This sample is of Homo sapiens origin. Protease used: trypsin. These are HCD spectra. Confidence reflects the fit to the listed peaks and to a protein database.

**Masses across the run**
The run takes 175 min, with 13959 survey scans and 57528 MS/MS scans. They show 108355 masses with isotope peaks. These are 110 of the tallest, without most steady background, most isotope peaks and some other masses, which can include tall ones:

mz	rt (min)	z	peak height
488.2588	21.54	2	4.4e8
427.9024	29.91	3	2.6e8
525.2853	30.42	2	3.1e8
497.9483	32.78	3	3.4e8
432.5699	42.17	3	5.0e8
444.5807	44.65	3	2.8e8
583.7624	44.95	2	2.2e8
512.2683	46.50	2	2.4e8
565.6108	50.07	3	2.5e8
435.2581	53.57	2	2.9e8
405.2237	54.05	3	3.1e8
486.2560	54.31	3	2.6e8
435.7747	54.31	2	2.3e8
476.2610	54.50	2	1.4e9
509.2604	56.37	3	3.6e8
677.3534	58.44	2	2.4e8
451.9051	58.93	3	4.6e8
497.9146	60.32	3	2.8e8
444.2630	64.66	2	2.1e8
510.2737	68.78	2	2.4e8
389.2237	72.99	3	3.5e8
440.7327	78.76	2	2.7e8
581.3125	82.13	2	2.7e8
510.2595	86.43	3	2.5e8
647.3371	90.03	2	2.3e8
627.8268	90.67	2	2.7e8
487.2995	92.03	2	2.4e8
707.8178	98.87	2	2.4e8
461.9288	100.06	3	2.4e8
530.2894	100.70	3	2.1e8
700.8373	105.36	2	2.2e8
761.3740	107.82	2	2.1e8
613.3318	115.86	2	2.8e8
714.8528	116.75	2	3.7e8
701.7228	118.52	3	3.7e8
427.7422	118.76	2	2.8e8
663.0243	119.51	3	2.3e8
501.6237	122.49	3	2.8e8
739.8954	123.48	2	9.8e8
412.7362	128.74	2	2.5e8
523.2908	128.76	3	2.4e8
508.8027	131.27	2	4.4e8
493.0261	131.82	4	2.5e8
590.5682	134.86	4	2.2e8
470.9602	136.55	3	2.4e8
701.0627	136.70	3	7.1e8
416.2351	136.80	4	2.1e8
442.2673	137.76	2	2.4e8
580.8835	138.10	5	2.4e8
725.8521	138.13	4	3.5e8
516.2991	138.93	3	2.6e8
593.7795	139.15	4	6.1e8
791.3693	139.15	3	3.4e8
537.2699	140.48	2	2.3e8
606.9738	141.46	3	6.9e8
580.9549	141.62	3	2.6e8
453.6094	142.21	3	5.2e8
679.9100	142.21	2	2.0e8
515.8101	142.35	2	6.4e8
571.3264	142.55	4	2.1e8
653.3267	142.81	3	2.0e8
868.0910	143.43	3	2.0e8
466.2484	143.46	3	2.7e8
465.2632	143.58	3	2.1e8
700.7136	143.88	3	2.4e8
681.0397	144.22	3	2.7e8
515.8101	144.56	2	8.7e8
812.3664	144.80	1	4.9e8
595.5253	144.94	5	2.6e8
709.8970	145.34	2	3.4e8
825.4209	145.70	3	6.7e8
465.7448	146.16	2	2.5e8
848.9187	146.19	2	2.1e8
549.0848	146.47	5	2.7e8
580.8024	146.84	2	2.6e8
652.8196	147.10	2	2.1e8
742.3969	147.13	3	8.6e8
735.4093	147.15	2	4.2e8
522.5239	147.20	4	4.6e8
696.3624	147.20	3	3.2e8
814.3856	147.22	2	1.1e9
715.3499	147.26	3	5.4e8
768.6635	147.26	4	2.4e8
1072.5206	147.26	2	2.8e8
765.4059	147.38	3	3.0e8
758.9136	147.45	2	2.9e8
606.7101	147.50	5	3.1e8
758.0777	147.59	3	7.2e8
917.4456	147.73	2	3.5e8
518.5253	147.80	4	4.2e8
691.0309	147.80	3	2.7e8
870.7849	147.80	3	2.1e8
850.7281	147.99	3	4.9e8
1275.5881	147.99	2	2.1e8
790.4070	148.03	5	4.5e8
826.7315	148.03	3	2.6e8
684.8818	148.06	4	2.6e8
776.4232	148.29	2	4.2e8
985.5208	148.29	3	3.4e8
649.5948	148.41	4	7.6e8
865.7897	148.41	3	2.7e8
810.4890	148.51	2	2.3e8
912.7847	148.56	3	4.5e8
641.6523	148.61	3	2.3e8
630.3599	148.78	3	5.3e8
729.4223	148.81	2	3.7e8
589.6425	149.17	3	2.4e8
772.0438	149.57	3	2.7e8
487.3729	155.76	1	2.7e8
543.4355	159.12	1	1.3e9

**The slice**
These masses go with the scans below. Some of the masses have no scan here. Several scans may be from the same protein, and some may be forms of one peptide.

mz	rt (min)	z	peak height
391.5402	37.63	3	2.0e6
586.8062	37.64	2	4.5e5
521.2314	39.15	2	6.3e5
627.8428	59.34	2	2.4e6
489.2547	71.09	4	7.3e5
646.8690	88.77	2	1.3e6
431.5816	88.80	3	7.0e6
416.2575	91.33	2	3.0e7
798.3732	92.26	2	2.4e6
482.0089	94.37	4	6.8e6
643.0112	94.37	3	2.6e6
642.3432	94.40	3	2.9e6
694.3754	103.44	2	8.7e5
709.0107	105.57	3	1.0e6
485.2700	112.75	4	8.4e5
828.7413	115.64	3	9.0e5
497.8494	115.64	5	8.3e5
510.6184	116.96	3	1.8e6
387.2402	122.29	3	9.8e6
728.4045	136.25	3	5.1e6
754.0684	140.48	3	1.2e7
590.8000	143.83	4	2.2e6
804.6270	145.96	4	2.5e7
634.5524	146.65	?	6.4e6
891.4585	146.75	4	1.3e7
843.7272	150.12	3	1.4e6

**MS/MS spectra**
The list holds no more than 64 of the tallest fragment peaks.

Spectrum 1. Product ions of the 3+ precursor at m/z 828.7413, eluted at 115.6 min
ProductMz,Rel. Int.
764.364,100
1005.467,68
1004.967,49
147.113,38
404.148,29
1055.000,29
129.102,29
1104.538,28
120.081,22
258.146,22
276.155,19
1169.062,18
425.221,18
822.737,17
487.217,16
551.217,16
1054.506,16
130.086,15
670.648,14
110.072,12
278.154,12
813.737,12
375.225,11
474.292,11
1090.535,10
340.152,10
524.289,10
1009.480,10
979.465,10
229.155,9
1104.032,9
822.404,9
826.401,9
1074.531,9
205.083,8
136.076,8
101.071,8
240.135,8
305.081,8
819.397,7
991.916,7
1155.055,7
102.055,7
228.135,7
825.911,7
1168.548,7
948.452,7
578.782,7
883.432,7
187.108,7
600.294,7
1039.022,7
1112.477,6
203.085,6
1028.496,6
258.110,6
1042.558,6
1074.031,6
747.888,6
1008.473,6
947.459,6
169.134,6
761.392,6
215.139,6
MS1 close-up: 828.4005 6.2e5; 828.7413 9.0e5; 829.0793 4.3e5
Proposed peptide: TTNRHRGFGFVTFENEDVVEK via the M+2 peak [0.90]
From: RNA-binding protein Musashi homolog 2 (MSI2, Q96DH6)
Peak labels: 102.055 = Imm-E, 110.072 = Imm-H, 120.081 = Imm-F, 129.102 = y1-H2O, 130.086 = y1-NH3, 147.113 = y1, 258.146 = y2-H2O, 276.155 = y2, 375.225 = y3, 474.292 = y4, 578.782 = b10-H2O 2+, 761.392 = b13 2+, 822.404 = prec-NH3 3+, 822.737 = prec-NH3 3+ M+1, 825.911 = b14 2+, 947.459 = b16 2+, 1004.967 = b17 2+, 1005.467 = b17 2+ M+1, 1054.506 = b18 2+, 1055.000 = b18 2+ M+1, 1074.531 = y18-H2O 2+, 1104.032 = b19 2+, 1104.538 = b19 2+ M+1, 1168.548 = b20 2+

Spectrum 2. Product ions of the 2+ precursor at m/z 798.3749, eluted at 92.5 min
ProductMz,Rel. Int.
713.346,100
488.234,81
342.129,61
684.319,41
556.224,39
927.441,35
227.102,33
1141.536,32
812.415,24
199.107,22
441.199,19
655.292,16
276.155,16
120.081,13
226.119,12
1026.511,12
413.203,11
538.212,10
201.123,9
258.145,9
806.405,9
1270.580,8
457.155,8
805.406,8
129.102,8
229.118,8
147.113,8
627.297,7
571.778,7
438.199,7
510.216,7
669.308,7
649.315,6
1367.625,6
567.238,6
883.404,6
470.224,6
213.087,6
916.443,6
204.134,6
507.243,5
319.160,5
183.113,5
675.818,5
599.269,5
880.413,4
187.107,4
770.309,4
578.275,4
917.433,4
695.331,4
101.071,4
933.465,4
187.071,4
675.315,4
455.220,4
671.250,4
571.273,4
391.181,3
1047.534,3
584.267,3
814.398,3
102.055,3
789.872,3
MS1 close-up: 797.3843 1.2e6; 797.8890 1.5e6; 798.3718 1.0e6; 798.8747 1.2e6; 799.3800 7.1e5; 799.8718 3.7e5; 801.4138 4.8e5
Proposed peptide: unidentified

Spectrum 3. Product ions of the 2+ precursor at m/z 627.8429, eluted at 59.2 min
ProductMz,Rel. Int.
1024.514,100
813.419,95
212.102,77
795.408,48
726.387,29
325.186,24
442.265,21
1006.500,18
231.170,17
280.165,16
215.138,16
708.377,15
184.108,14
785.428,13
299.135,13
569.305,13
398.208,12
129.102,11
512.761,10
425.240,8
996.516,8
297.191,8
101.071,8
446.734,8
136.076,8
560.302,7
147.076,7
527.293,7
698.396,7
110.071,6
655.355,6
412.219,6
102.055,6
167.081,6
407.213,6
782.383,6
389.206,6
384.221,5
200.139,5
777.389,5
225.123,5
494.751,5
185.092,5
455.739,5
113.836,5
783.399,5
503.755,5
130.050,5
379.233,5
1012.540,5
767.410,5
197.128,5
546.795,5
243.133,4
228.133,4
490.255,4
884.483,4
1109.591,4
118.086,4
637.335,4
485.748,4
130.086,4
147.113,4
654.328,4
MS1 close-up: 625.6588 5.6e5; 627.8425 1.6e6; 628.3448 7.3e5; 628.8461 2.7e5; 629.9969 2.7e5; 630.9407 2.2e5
Proposed peptide: ELQRQASPNIV [0.99]
From: Ras-related protein Rab-5A (RAB5A, P20339) (or a close relative)
Peak labels: 101.071 = Imm-Q, 102.055 = a1, 118.086 = y1, 167.081 = internal SP-H2O, 184.108 = internal PN-CO, 185.092 = internal SP, 200.139 = internal NI-CO, 212.102 = internal PN, 215.138 = a2, 225.123 = b2-H2O, 228.133 = internal NI, 231.170 = y2, 243.133 = b2, 299.135 = internal SPN, 325.186 = internal PNI, 398.208 = b7-H2O 2+, 407.213 = b7 2+, 412.219 = internal SPNI, 425.240 = y4-NH3, 442.265 = y4, 446.734 = b8-H2O 2+, 455.739 = b8 2+, 503.755 = b9-H2O 2+, 512.761 = b9 2+, 527.293 = b4, 560.302 = b10-H2O 2+, 569.305 = b10 2+, 637.335 = b5-H2O, 655.355 = b5, 698.396 = a6, 708.377 = b6-H2O, 726.387 = b6, 785.428 = a7, 795.408 = b7-H2O, 813.419 = b7, 996.516 = a9, 1006.500 = b9-H2O, 1024.514 = b9

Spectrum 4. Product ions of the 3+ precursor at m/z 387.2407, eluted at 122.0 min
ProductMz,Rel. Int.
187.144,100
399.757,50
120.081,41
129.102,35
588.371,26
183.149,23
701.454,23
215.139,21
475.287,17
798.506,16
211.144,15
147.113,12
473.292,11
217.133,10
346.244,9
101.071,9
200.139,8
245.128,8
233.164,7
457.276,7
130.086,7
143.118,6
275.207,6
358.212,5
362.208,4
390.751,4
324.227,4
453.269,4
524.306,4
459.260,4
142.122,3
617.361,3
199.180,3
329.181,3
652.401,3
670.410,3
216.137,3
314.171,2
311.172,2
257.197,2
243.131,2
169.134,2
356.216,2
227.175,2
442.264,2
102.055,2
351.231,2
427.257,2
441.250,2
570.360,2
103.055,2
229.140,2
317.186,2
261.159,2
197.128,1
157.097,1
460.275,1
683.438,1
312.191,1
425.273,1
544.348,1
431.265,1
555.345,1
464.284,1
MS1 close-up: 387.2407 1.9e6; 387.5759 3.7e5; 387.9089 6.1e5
Proposed peptide: TLFPLIEAKK [0.99]
From: X-ray repair cross-complementing protein 5 (XRCC5, P13010)
Peak labels: 102.055 = Imm-E, 120.081 = Imm-F, 129.102 = y1-H2O, 130.086 = y1-NH3, 147.113 = y1, 183.149 = internal PL-CO, 187.144 = a2, 197.128 = b2-H2O, 199.180 = internal LI-CO, 200.139 = internal AK, 211.144 = internal PL, 215.139 = b2, 217.133 = internal FP-CO, 227.175 = internal LI, 229.140 = y4-H2O 2+, 233.164 = internal LF-CO, 245.128 = internal FP, 257.197 = y2-H2O, 261.159 = internal LF, 275.207 = y2, 311.172 = internal EAK-H2O, 314.171 = internal IEA, 324.227 = internal PLI, 329.181 = internal EAK, 346.244 = y3, 351.231 = y6 2+, 356.216 = internal LIE, 358.212 = internal LFP, 362.208 = b3, 390.751 = y7-H2O 2+, 399.757 = y7 2+, 427.257 = internal LIEA, 431.265 = a4, 441.250 = b4-H2O, 442.264 = internal IEAK, 453.269 = internal PLIE, 457.276 = y4-H2O, 459.260 = b4, 464.284 = y8-H2O 2+, 473.292 = y8 2+, 475.287 = y4, 524.306 = internal PLIEA, 570.360 = y5-H2O, 588.371 = y5, 652.401 = internal PLIEAK, 683.438 = y6-H2O, 701.454 = y6, 798.506 = y7

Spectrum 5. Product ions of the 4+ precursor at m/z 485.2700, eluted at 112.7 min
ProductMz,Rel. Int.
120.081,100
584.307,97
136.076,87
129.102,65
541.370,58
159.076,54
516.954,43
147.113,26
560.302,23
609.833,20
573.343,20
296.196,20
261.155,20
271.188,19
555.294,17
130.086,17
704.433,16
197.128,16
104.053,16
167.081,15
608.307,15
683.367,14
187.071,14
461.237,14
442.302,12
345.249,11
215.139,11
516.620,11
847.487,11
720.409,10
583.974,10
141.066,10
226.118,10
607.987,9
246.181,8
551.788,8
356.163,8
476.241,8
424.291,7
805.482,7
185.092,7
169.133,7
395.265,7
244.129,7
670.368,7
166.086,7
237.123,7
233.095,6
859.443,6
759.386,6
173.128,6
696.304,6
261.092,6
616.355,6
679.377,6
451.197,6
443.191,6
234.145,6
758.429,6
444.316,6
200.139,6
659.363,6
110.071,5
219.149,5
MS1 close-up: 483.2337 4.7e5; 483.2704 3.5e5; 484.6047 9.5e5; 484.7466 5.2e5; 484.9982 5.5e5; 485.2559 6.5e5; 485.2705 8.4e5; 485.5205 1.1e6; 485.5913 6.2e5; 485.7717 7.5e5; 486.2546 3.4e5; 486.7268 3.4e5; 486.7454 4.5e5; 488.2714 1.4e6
Proposed peptide: KVITMFVQRQVFAENK [0.99]
From: X-ray repair cross-complementing protein 5 (XRCC5, P13010)
Peak labels: 104.053 = Imm-M, 120.081 = Imm-F, 129.102 = y1-H2O, 130.086 = y1-NH3, 147.113 = y1, 244.129 = y2-NH3, 261.155 = y2, 424.291 = b4-H2O, 442.302 = b4, 461.237 = y4, 516.954 = b13 3+, 551.788 = y9-NH3 2+, 560.302 = y9 2+, 573.343 = b5, 608.307 = y5, 609.833 = y10 2+, 616.355 = b10 2+, 683.367 = y11 2+, 720.409 = b6

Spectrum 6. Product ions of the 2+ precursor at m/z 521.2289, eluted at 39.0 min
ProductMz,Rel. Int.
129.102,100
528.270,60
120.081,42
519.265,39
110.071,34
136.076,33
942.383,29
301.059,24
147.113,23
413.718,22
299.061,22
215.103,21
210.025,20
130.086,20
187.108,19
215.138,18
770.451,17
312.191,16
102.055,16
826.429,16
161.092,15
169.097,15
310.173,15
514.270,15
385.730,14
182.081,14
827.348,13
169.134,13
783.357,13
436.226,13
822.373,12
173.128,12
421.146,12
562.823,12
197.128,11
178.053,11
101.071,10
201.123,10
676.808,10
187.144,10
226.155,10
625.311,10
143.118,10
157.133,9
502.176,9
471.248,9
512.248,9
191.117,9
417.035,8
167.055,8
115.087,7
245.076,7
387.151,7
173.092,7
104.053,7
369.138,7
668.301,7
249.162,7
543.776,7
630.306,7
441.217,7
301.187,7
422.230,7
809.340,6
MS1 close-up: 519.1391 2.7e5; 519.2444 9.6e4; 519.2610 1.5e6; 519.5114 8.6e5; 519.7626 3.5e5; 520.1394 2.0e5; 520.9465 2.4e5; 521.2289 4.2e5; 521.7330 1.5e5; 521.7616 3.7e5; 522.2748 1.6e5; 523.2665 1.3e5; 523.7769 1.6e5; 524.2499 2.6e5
Proposed peptide: VDEEQMKY [0.80]
From: X-ray repair cross-complementing protein 5 (XRCC5, P13010), if the peptide is right
Peak labels: 101.071 = Imm-Q, 102.055 = Imm-E, 104.053 = Imm-M, 136.076 = Imm-Y, 182.081 = y1, 187.108 = a2, 215.103 = b2, 310.173 = y2, 441.217 = y3, 809.340 = y6-H2O, 827.348 = y6, 942.383 = y7

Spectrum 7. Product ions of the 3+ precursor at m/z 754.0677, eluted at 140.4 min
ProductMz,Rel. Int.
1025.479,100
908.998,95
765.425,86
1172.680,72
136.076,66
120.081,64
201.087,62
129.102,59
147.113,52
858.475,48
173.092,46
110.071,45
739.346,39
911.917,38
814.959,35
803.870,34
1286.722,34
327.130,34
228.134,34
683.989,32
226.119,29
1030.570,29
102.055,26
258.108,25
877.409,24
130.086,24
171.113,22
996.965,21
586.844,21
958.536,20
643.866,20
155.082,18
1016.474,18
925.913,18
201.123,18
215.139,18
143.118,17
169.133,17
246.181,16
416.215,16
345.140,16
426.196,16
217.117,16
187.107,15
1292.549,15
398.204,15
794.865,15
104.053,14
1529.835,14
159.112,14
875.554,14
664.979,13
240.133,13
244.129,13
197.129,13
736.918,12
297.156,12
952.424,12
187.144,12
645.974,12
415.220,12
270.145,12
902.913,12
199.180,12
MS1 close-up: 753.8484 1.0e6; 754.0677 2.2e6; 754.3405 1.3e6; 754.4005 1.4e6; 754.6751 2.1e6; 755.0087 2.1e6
Proposed peptide: AEGSVTSVGSVNPAENFRVLVK [0.99]
From: X-ray repair cross-complementing protein 5 (XRCC5, P13010)
Peak labels: 102.055 = Imm-E, 120.081 = Imm-F, 129.102 = y1-H2O, 130.086 = y1-NH3, 147.113 = y1, 159.112 = internal SV-CO, 173.092 = a2, 187.107 = internal SV, 201.087 = b2, 201.123 = internal VT, 226.119 = internal GSV-H2O, 244.129 = internal GSV, 246.181 = y2, 258.108 = b3, 327.130 = b4-H2O, 345.140 = b4, 398.204 = internal SVNP, 426.196 = b5-H2O, 586.844 = y10 2+, 643.866 = y11 2+, 736.918 = y13 2+, 765.425 = y14 2+, 814.959 = y15 2+, 858.475 = y16 2+, 875.554 = y7, 908.998 = y17 2+, 958.536 = y18 2+, 1030.570 = y20 2+, 1172.680 = y10, 1286.722 = y11, 1529.835 = y14

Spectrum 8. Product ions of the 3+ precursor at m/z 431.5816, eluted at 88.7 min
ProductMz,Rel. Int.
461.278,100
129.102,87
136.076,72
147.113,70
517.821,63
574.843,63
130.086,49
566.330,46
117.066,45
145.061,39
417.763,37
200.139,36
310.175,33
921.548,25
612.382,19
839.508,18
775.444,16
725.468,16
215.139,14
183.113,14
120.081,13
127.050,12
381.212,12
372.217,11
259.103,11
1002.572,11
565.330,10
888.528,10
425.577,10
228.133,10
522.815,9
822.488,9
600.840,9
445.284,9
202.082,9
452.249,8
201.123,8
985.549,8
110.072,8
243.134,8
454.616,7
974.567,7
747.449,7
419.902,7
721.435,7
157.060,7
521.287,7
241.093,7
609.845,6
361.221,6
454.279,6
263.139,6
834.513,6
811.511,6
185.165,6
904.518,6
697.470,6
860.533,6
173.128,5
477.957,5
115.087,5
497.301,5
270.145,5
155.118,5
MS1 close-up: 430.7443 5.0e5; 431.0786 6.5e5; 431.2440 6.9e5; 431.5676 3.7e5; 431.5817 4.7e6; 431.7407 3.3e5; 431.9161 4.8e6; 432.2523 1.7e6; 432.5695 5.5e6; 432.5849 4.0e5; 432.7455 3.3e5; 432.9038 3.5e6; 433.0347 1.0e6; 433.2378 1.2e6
Proposed peptide: GSNLSIRIAAYK [0.99]
From: X-ray repair cross-complementing protein 5 (XRCC5, P13010)
Peak labels: 117.066 = a2, 127.050 = b2-H2O, 129.102 = y1-H2O, 130.086 = y1-NH3, 136.076 = Imm-Y, 145.061 = b2, 147.113 = y1, 173.128 = internal LS-CO, 183.113 = internal LS-H2O, 200.139 = internal NL-CO, 201.123 = internal LS, 202.082 = internal SN, 228.133 = internal NL, 241.093 = b3-H2O, 259.103 = b3, 310.175 = y2, 361.221 = y6 2+, 381.212 = y3, 417.763 = y7 2+, 425.577 = prec-H2O 3+, 452.249 = y4, 461.278 = y8 2+, 517.821 = y9 2+, 565.330 = y5, 566.330 = y10-NH3 2+, 574.843 = y10 2+, 609.845 = y11-NH3 2+, 721.435 = y6, 834.513 = y7, 904.518 = y8-NH3, 921.548 = y8

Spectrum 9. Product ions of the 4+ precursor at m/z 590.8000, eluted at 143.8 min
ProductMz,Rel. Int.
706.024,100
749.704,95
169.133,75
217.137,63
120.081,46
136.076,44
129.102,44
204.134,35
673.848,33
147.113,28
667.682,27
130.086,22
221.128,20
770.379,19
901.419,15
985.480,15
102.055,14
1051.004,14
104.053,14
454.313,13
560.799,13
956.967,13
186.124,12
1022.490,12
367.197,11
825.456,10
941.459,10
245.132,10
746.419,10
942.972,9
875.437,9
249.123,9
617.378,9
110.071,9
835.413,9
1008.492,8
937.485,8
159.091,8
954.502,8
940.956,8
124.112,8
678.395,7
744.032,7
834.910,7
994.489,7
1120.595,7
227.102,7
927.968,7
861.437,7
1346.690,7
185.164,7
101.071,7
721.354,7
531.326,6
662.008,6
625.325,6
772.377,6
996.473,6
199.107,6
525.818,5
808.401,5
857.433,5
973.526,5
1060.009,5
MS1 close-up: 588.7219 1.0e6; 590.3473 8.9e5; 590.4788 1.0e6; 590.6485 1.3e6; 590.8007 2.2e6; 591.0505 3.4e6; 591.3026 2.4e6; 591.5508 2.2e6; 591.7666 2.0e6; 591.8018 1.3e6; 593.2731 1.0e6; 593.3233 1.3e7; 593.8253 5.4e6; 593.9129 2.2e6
Proposed peptide: IMDQQRLEPEFFRVGFYGK [0.99]
From: Dedicator of cytokinesis protein 4 (DOCK4, Q8N1I0)
Peak labels: 101.071 = Imm-Q, 102.055 = Imm-E, 104.053 = Imm-M, 120.081 = Imm-F, 129.102 = y1-H2O, 130.086 = y1-NH3, 136.076 = Imm-Y, 147.113 = y1, 186.124 = y2-H2O, 199.107 = internal EP-CO, 204.134 = y2, 217.137 = a2, 227.102 = internal EP, 245.132 = b2, 249.123 = y4-NH3 2+, 367.197 = y3, 560.799 = y9 2+, 625.325 = y10 2+, 667.682 = y16 3+, 673.848 = y11 2+, 706.024 = y17 3+, 749.704 = y18 3+, 772.377 = b6, 973.526 = y8, 1120.595 = y9, 1346.690 = y11

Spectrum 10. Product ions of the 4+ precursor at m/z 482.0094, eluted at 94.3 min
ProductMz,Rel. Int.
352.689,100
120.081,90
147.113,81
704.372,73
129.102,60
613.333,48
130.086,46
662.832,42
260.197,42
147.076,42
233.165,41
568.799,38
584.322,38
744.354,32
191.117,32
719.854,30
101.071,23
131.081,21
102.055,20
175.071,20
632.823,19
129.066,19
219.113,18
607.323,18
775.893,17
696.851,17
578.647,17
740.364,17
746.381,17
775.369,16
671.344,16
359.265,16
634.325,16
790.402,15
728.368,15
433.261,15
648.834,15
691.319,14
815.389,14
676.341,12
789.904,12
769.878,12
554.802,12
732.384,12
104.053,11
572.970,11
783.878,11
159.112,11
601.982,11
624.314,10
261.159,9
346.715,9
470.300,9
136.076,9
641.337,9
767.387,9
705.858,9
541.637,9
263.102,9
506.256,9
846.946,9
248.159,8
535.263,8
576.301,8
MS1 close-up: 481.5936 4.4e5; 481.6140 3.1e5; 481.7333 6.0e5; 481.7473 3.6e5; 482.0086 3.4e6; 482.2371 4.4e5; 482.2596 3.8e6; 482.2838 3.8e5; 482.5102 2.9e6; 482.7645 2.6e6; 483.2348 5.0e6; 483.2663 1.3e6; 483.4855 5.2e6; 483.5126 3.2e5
Proposed peptide: SSQVQRRFFMGNQVLK [0.99]
From: X-ray repair cross-complementing protein 5 (XRCC5, P13010)
Peak labels: 101.071 = Imm-Q, 104.053 = Imm-M, 120.081 = Imm-F, 129.102 = y1-H2O, 130.086 = y1-NH3, 147.076 = a2, 147.113 = y1, 175.071 = b2, 260.197 = y2, 359.265 = y3, 470.300 = y4-NH3, 541.637 = y13 3+, 568.799 = b9 2+, 584.322 = y14 3+, 613.333 = y15 3+, 634.325 = b10 2+, 662.832 = b11 2+, 719.854 = b12 2+, 775.369 = b13-NH3 2+, 783.878 = b13 2+

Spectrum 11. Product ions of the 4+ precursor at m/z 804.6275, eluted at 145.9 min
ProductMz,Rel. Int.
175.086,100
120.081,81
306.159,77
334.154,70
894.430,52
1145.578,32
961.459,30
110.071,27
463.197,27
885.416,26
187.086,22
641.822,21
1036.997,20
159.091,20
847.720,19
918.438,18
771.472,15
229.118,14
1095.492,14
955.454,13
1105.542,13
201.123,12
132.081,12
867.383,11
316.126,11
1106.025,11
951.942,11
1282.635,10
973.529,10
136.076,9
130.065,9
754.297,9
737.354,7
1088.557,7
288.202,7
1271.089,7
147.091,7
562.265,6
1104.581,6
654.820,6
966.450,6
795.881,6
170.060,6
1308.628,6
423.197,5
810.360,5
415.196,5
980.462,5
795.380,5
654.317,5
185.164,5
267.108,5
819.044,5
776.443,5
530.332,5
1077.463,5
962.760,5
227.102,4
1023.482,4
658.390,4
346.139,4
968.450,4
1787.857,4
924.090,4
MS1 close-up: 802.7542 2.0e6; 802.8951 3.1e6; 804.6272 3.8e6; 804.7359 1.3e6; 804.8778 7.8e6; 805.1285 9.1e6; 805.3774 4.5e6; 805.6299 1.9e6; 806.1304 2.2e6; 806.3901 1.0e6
Proposed peptide: FWEVISDEHGIDPTGSYHGDSDLQLERI [0.99]
From: Tubulin beta-2A chain (TUBB2A, Q13885) (or a close relative)
Peak labels: 110.071 = Imm-H, 120.081 = Imm-F, 136.076 = Imm-Y, 159.091 = Imm-W, 201.123 = internal IS, 229.118 = internal EV, 267.108 = internal EH, 288.202 = y2, 306.159 = a2, 316.126 = internal WE, 334.154 = b2, 415.196 = internal WEV, 423.197 = internal HGID, 463.197 = b3, 530.332 = y4, 562.265 = b4, 641.822 = y11 2+, 658.390 = y5, 737.354 = y20 3+, 771.472 = y6, 795.380 = y14 2+, 795.881 = y14 2+ M+1, 847.720 = y23 3+, 885.416 = y24 3+, 894.430 = y16 2+, 918.438 = y25 3+, 951.942 = y17 2+, 961.459 = y26 3+, 973.529 = y8, 1023.482 = y27 3+, 1036.997 = y19 2+, 1088.557 = y9, 1145.578 = y10, 1282.635 = y11, 1787.857 = y16

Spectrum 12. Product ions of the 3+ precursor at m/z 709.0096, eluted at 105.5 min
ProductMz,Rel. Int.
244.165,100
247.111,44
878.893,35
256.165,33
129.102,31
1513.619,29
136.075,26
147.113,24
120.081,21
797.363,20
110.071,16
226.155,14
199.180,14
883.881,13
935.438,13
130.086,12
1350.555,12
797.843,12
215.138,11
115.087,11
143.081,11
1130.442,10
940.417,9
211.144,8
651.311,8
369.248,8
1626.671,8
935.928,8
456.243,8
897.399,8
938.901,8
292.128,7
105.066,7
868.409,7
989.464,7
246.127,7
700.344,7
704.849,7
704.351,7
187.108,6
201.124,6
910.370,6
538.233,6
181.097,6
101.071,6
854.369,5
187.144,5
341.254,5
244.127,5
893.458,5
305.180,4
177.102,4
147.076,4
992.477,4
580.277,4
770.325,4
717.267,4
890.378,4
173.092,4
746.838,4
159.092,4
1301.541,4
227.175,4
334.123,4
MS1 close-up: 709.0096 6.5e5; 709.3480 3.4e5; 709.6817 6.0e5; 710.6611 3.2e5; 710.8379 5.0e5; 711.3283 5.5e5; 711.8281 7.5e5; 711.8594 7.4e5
Proposed peptide: AALIYTC(cam)TVC(cam)RTQMPDPK [0.90]
From: Zinc finger protein 706 (ZNF706, Q9Y5V0)
Peak labels: 101.071 = Imm-Q, 115.087 = a2, 129.102 = y1-H2O, 130.086 = y1-NH3, 136.075 = Imm-Y, 143.081 = b2, 147.113 = y1, 199.180 = internal LI-CO, 201.124 = internal TV, 226.155 = y2-H2O, 227.175 = internal LI, 244.165 = y2, 256.165 = b3, 341.254 = a4, 369.248 = b4, 456.243 = y4, 538.233 = internal IYTC(cam), 746.838 = y12 2+, 797.363 = y13 2+, 878.893 = y14 2+, 935.438 = y15 2+

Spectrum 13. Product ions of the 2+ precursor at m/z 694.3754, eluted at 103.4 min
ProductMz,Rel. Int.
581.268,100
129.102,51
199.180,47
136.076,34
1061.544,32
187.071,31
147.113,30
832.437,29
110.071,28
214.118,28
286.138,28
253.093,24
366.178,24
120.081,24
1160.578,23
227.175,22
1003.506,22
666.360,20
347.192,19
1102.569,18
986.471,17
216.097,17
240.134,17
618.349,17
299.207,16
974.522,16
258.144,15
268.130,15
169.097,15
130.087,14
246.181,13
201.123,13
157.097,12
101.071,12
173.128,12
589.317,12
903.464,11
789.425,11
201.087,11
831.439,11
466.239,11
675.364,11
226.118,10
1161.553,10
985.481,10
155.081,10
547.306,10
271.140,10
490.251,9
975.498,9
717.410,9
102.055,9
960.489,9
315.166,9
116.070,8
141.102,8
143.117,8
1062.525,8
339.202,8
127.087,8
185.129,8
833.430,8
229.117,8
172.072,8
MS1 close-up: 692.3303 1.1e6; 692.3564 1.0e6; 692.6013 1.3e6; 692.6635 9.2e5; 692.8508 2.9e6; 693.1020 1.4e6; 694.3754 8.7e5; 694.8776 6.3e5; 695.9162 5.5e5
Proposed peptide: VGGLSANTVVEDVK [0.99]
From: RNA-binding protein Musashi homolog 2 (MSI2, Q96DH6)
Peak labels: 102.055 = Imm-E, 129.102 = a2, 130.087 = y1-NH3, 147.113 = y1, 157.097 = b2, 214.118 = b3, 240.134 = internal GLS-H2O, 246.181 = y2, 258.144 = internal GLS, 315.166 = internal NTV, 490.251 = y4, 589.317 = y5, 974.522 = y9, 1061.544 = y10

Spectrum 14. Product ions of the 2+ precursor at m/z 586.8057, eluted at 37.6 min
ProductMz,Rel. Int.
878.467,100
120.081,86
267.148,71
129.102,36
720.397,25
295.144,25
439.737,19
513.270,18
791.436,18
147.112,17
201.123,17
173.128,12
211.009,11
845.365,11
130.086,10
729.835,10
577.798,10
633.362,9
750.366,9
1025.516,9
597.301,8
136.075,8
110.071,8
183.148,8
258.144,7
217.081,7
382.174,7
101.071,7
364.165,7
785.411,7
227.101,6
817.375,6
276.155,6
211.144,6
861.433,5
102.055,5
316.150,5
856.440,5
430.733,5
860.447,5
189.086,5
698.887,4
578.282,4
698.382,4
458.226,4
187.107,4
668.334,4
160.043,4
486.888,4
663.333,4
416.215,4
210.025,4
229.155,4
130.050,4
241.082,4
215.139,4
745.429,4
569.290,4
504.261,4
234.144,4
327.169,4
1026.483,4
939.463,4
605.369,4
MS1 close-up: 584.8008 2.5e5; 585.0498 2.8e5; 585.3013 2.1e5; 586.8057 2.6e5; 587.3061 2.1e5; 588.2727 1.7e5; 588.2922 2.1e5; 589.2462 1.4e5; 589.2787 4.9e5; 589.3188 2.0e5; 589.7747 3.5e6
Proposed peptide: FFSASSRVGSK [0.99]
From: Rab5 GDP/GTP exchange factor (RABGEF1, Q9UJ41)
Peak labels: 120.081 = Imm-F, 129.102 = y1-H2O, 130.086 = y1-NH3, 147.112 = y1, 234.144 = y2, 267.148 = a2, 295.144 = b2, 364.165 = b3-H2O, 382.174 = b3, 430.733 = y9-H2O 2+, 439.737 = y9 2+, 504.261 = y10-H2O 2+, 513.270 = y10 2+, 577.798 = prec-H2O 2+, 633.362 = y6, 720.397 = y7, 791.436 = y8, 860.447 = y9-H2O, 861.433 = y9-NH3, 878.467 = y9, 939.463 = b9

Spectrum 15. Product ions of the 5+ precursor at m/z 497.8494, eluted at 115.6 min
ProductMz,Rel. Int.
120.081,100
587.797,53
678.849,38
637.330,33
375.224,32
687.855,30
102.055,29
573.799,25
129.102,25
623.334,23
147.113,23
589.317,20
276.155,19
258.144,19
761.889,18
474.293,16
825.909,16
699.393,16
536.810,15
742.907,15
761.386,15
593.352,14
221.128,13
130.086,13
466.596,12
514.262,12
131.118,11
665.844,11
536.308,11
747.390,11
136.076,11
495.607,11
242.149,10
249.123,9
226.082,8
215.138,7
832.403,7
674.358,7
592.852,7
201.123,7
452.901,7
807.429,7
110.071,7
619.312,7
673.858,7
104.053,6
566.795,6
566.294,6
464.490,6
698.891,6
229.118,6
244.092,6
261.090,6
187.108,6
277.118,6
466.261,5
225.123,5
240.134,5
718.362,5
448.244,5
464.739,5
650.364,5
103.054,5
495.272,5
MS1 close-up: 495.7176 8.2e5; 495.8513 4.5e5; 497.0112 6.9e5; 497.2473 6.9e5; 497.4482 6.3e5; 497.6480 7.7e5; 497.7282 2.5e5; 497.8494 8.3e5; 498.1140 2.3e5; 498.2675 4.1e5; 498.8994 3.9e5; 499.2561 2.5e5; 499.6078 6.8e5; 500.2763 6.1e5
Proposed peptide: TTNRHRGFGFVTFENEDVVEK via the M+3 peak [0.99]
From: RNA-binding protein Musashi homolog 2 (MSI2, Q96DH6)
Peak labels: 102.055 = Imm-E, 110.071 = Imm-H, 120.081 = Imm-F, 129.102 = y1-H2O, 130.086 = y1-NH3, 147.113 = y1, 201.123 = internal VT, 221.128 = internal TF-CO, 226.082 = internal EN-H2O, 229.118 = internal VE, 244.092 = internal EN, 249.123 = internal TF, 258.144 = y2-H2O, 276.155 = y2, 277.118 = internal FE, 375.224 = y3, 474.293 = y4, 514.262 = b9 2+, 587.797 = b10 2+, 589.317 = y5, 637.330 = b11 2+, 678.849 = b12-H2O 2+, 687.855 = b12 2+, 718.362 = y6, 761.386 = b13 2+, 761.889 = b13 2+ M+1, 825.909 = b14 2+, 832.403 = y7

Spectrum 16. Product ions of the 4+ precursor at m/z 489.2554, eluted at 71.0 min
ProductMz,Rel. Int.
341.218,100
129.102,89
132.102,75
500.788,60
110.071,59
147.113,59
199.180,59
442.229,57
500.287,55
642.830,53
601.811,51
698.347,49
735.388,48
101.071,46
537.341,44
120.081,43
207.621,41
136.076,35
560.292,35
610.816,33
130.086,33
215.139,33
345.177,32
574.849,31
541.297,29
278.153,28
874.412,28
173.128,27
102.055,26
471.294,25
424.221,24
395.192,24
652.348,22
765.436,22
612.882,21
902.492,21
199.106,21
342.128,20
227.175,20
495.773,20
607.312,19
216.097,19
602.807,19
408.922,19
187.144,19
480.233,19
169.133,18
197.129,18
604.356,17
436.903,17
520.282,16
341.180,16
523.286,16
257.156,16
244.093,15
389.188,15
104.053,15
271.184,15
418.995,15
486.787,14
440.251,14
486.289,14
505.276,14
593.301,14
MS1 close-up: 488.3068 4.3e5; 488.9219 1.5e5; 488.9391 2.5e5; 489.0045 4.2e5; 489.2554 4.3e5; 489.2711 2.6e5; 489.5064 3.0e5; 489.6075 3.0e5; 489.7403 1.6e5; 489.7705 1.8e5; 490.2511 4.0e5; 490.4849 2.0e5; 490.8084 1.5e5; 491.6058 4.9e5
Proposed peptide: KDTPVQASSHHLFVQMK via the M+1 peak [0.99]
From: Dedicator of cytokinesis protein 4 (DOCK4, Q8N1I0)
Peak labels: 101.071 = Imm-Q, 104.053 = Imm-M, 110.071 = Imm-H, 120.081 = Imm-F, 129.102 = y1-H2O, 130.086 = y1-NH3, 147.113 = y1, 278.153 = y2, 345.177 = b3, 389.188 = y3-NH3, 424.221 = b4-H2O, 442.229 = b4, 505.276 = y4, 520.282 = y8 2+, 523.286 = b5-H2O, 541.297 = b5, 607.312 = y10 2+, 642.830 = y11 2+, 652.348 = y5, 698.347 = y12-NH3 2+, 765.436 = y6, 902.492 = y7

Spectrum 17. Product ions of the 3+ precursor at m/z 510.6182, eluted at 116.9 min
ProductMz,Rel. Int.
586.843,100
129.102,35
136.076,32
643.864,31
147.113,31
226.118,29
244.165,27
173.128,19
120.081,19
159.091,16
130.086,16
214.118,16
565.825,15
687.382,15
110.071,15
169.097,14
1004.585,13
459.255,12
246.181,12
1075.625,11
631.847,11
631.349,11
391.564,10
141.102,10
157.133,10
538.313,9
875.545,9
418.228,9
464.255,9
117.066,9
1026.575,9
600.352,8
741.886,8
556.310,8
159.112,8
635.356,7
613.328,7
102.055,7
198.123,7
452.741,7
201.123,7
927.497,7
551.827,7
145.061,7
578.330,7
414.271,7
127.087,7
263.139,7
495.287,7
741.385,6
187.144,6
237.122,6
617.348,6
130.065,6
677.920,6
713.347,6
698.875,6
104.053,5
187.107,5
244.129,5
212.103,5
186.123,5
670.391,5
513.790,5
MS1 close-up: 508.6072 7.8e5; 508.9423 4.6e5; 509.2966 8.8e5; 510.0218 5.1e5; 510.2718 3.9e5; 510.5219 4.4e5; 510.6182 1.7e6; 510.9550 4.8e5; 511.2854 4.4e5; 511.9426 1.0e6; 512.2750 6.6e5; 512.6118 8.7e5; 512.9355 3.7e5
Against scan 7, this peptide measures about 730.35 Da lighter. The peaks in common include scan 7's y1, y2, y7, y10 2+ and y11 2+.
Proposed peptide: GSVNPAENFRVLVK [0.99]
From: X-ray repair cross-complementing protein 5 (XRCC5, P13010)
Peak labels: 102.055 = Imm-E, 117.066 = a2, 120.081 = Imm-F, 129.102 = y1-H2O, 130.086 = y1-NH3, 145.061 = b2, 147.113 = y1, 226.118 = b3-H2O, 244.129 = b3, 246.181 = y2, 538.313 = y9 2+, 578.330 = y10-NH3 2+, 586.843 = y10 2+, 635.356 = y11-NH3 2+, 643.864 = y11 2+, 875.545 = y7, 1004.585 = y8, 1075.625 = y9

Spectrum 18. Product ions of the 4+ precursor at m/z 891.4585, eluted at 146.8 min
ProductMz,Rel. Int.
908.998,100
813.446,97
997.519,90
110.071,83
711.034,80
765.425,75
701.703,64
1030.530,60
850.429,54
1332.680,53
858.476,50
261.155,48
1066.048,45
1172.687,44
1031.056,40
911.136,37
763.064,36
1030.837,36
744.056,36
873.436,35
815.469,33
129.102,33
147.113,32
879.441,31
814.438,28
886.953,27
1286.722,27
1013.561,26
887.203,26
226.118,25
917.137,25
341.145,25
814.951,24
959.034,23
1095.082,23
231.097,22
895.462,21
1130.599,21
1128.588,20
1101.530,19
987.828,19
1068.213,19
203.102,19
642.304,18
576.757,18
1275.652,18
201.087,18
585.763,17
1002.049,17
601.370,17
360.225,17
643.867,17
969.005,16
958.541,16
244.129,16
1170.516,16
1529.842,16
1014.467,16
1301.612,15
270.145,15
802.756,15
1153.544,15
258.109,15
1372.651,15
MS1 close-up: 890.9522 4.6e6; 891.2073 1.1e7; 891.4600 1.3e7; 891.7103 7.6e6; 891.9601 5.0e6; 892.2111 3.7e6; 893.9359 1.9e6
Proposed peptide: TEQGGAHFSVSSLAEGSVTSVGSVNPAENFRVLVK via the M+2 peak [0.90]
From: X-ray repair cross-complementing protein 5 (XRCC5, P13010)
Peak labels: 110.071 = Imm-H, 129.102 = y1-H2O, 147.113 = y1, 203.102 = a2, 226.118 = internal GSV-H2O, 231.097 = b2, 244.129 = internal GSV, 258.109 = internal AEG, 585.763 = b12-H2O 2+, 642.304 = b13-H2O 2+, 643.867 = y11 2+, 765.425 = y14 2+, 814.951 = y15 2+, 858.476 = y16 2+, 908.998 = y17 2+, 958.541 = y18 2+, 1002.049 = y19 2+, 1014.467 = b10, 1068.213 = y32 3+, 1095.082 = y21 2+, 1130.599 = y22 2+, 1170.516 = b12-H2O, 1172.687 = y10, 1286.722 = y11, 1301.612 = b13, 1372.651 = b14, 1529.842 = y14

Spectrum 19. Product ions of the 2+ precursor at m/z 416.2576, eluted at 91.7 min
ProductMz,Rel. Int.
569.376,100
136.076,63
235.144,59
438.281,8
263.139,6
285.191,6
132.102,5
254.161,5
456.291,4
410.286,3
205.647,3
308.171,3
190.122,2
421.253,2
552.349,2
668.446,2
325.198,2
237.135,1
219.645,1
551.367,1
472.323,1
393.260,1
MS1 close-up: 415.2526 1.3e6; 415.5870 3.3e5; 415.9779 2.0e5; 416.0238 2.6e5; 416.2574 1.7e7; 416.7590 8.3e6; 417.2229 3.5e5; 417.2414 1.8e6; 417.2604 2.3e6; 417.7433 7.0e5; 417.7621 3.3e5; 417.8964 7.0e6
Proposed peptide: YVPRAIL [0.95]
From: Tubulin beta-2A chain (TUBB2A, Q13885) (or a close relative)
Peak labels: 132.102 = y1, 136.076 = Imm-Y, 235.144 = a2, 254.161 = internal PR, 263.139 = b2, 285.191 = y5 2+, 325.198 = internal PRA, 438.281 = internal PRAI, 472.323 = y4, 552.349 = y5-NH3, 569.376 = y5, 668.446 = y6

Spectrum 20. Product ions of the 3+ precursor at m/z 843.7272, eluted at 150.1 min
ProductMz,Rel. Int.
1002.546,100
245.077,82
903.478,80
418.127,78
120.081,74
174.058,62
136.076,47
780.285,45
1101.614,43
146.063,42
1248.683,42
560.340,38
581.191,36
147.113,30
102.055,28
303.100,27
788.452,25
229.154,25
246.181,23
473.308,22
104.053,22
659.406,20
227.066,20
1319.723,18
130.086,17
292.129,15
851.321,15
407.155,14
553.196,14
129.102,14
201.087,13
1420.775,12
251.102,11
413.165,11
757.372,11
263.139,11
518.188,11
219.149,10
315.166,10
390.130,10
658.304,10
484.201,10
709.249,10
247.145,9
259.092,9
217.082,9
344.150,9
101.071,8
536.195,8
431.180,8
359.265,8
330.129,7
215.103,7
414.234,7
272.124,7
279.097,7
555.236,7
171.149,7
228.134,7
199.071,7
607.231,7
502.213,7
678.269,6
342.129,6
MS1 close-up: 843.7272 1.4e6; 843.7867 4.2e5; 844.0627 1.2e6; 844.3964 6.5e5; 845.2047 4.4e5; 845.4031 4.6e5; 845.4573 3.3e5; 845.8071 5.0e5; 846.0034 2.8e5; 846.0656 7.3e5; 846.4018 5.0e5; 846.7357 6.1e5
Proposed peptide: (ac)-MEDYQAAEETAFVVDEVSNIVK [0.99]
From: Dynein light chain Tctex-type 1 (DYNLT1, P63172)
Peak labels: 101.071 = Imm-Q, 102.055 = Imm-E, 104.053 = Imm-M, 120.081 = Imm-F, 129.102 = y1-H2O, 130.086 = y1-NH3, 136.076 = Imm-Y, 146.063 = a1, 147.113 = y1, 174.058 = b1, 201.087 = internal AE, 215.103 = internal VD, 217.082 = internal ED-CO, 219.149 = internal FV-CO, 227.066 = internal ED-H2O, 228.134 = internal NI, 229.154 = y2-NH3, 245.077 = internal ED, 246.181 = y2, 247.145 = internal FV, 251.102 = internal DY-CO, 259.092 = internal EE, 272.124 = internal AAE, 279.097 = internal DY, 292.129 = internal YQ, 303.100 = b2, 315.166 = internal SNI, 330.129 = internal AEE, 359.265 = y3, 390.130 = a3, 407.155 = internal DYQ, 414.234 = internal VSNI, 418.127 = b3, 431.180 = internal AEET, 473.308 = y4, 536.195 = internal EDYQ, 553.196 = a4, 560.340 = y5, 581.191 = b4, 659.406 = y6, 709.249 = b5, 780.285 = b6, 788.452 = y7, 851.321 = b7, 903.478 = y8, 1002.546 = y9, 1101.614 = y10, 1248.683 = y11, 1319.723 = y12, 1420.775 = y13

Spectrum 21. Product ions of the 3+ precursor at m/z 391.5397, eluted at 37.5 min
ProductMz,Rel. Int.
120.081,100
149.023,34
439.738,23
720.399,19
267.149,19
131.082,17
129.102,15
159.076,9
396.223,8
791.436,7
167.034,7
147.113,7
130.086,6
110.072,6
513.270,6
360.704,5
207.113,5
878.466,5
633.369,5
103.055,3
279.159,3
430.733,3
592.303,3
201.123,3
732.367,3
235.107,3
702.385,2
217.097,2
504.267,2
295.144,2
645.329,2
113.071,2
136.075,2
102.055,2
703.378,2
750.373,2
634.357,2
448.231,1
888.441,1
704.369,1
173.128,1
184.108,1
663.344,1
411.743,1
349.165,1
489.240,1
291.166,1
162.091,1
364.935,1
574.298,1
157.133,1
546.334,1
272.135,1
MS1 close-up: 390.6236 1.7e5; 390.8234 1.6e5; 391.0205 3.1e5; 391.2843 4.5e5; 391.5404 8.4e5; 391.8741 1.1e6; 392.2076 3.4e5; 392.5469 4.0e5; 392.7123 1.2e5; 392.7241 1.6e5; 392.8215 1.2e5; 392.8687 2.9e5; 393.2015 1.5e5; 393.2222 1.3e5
Same neutral mass as scan 14, in a different charge state and at about the same time. The peaks in common include that scan's b2, y1, y6, y7, y8, y9, y9 2+ and y10 2+.
Proposed peptide: FFSASSRVGSK [0.99]
From: Rab5 GDP/GTP exchange factor (RABGEF1, Q9UJ41)
Peak labels: 120.081 = Imm-F, 129.102 = y1-H2O, 130.086 = y1-NH3, 131.082 = internal SA-CO, 147.113 = y1, 159.076 = internal SA, 207.113 = internal FS-CO, 217.097 = internal FS-H2O, 235.107 = internal FS, 267.149 = a2, 291.166 = y3, 295.144 = b2, 360.704 = y7 2+, 396.223 = y8 2+, 430.733 = y9-H2O 2+, 439.738 = y9 2+, 504.267 = y10-H2O 2+, 513.270 = y10 2+, 546.334 = y5, 633.369 = y6, 702.385 = y7-H2O, 703.378 = y7-NH3, 720.399 = y7, 791.436 = y8, 878.466 = y9

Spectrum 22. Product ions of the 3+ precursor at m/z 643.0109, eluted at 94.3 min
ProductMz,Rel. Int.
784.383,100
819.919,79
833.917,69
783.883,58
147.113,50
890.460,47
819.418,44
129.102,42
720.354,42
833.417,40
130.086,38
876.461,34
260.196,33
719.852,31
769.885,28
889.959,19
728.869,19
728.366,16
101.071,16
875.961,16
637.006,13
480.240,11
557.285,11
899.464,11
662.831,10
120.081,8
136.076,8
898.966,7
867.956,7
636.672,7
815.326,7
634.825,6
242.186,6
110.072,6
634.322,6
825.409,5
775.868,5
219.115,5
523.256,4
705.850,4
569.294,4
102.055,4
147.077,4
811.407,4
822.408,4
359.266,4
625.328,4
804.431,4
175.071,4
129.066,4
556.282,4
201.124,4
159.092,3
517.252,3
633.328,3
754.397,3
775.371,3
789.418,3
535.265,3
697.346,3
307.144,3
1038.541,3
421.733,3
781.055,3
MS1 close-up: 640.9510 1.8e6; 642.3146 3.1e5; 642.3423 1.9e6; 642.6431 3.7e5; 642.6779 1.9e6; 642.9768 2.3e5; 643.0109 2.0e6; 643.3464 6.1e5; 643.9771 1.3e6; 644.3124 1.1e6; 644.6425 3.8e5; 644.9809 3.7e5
Proposed peptide: SSQVQRRFFMGNQVLK via the M+2 peak [0.98]
From: X-ray repair cross-complementing protein 5 (XRCC5, P13010)
Peak labels: 101.071 = Imm-Q, 120.081 = Imm-F, 129.102 = y1-H2O, 130.086 = y1-NH3, 147.077 = a2, 147.113 = y1, 175.071 = b2, 242.186 = y2-H2O, 260.196 = y2, 359.266 = y3, 421.733 = b7 2+, 634.322 = b10 2+, 634.825 = b10 2+ M+1, 636.672 = prec-NH3 3+, 637.006 = prec-NH3 3+ M+1, 662.831 = b11 2+, 719.852 = b12 2+, 720.354 = b12 2+ M+1, 775.371 = b13-NH3 2+, 775.868 = b13-NH3 2+ M+1, 783.883 = b13 2+, 784.383 = b13 2+ M+1, 833.417 = b14 2+, 833.917 = b14 2+ M+1, 889.959 = b15 2+, 890.460 = b15 2+ M+1

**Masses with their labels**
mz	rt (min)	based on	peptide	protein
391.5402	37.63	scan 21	FFSASSRVGSK	RABGEF1
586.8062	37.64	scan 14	FFSASSRVGSK	RABGEF1
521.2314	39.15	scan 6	VDEEQMKY (uncertain)	XRCC5, if the peptide is right
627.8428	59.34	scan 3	ELQRQASPNIV	RAB5A (or a close relative)
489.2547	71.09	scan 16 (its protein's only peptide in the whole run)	KDTPVQASSHHLFVQMK via the M+1 peak	DOCK4 (rests on one peptide)
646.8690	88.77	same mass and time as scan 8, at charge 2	GSNLSIRIAAYK	XRCC5
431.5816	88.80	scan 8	GSNLSIRIAAYK	XRCC5
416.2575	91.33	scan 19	YVPRAIL	TUBB2A (or a close relative)
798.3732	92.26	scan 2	unlabelled	-
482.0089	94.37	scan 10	SSQVQRRFFMGNQVLK	XRCC5
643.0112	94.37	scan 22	SSQVQRRFFMGNQVLK via the M+2 peak	XRCC5
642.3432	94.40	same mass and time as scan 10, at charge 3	SSQVQRRFFMGNQVLK	XRCC5
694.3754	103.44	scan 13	VGGLSANTVVEDVK	MSI2
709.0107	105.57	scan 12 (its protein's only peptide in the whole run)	AALIYTC(cam)TVC(cam)RTQMPDPK	ZNF706 (rests on one peptide)
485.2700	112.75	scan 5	KVITMFVQRQVFAENK	XRCC5
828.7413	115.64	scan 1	TTNRHRGFGFVTFENEDVVEK via the M+2 peak	MSI2
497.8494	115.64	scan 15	TTNRHRGFGFVTFENEDVVEK via the M+3 peak	MSI2
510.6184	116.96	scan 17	GSVNPAENFRVLVK	XRCC5
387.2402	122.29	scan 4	TLFPLIEAKK	XRCC5
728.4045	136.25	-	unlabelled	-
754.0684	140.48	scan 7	AEGSVTSVGSVNPAENFRVLVK	XRCC5
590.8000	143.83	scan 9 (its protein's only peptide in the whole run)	IMDQQRLEPEFFRVGFYGK	DOCK4 (rests on one peptide)
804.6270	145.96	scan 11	FWEVISDEHGIDPTGSYHGDSDLQLERI	TUBB2A (or a close relative)
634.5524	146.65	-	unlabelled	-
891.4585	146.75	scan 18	TEQGGAHFSVSSLAEGSVTSVGSVNPAENFRVLVK via the M+2 peak	XRCC5
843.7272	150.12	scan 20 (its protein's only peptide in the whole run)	(ac)-MEDYQAAEETAFVVDEVSNIVK	DYNLT1 (rests on one peptide)

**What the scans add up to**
- Scans 1, 13 and 15: 2 peptides of RNA-binding protein Musashi homolog 2 (MSI2, Q96DH6). These scans cover residues 114-127 and 146-166 of its 328 residues.
- Scans 4, 5, 7, 8, 10, 17, 18 and 22: 7 peptides of X-ray repair cross-complementing protein 5 (XRCC5, P13010). These scans cover residues 36-51, 254-265, 348-363, 535-544 and 569-603 of its 732 residues. Scan 6 may belong here too.
- Scans 9 and 16: 2 peptides of Dedicator of cytokinesis protein 4 (DOCK4, Q8N1I0). These scans cover residues 191-207 and 1306-1324 of its 1966 residues.
- Scans 11 and 19: 2 peptides of Tubulin beta-2A chain (TUBB2A, Q13885). These scans cover residues 20-47 and 59-65 of its 445 residues. Each could also come from a close relative.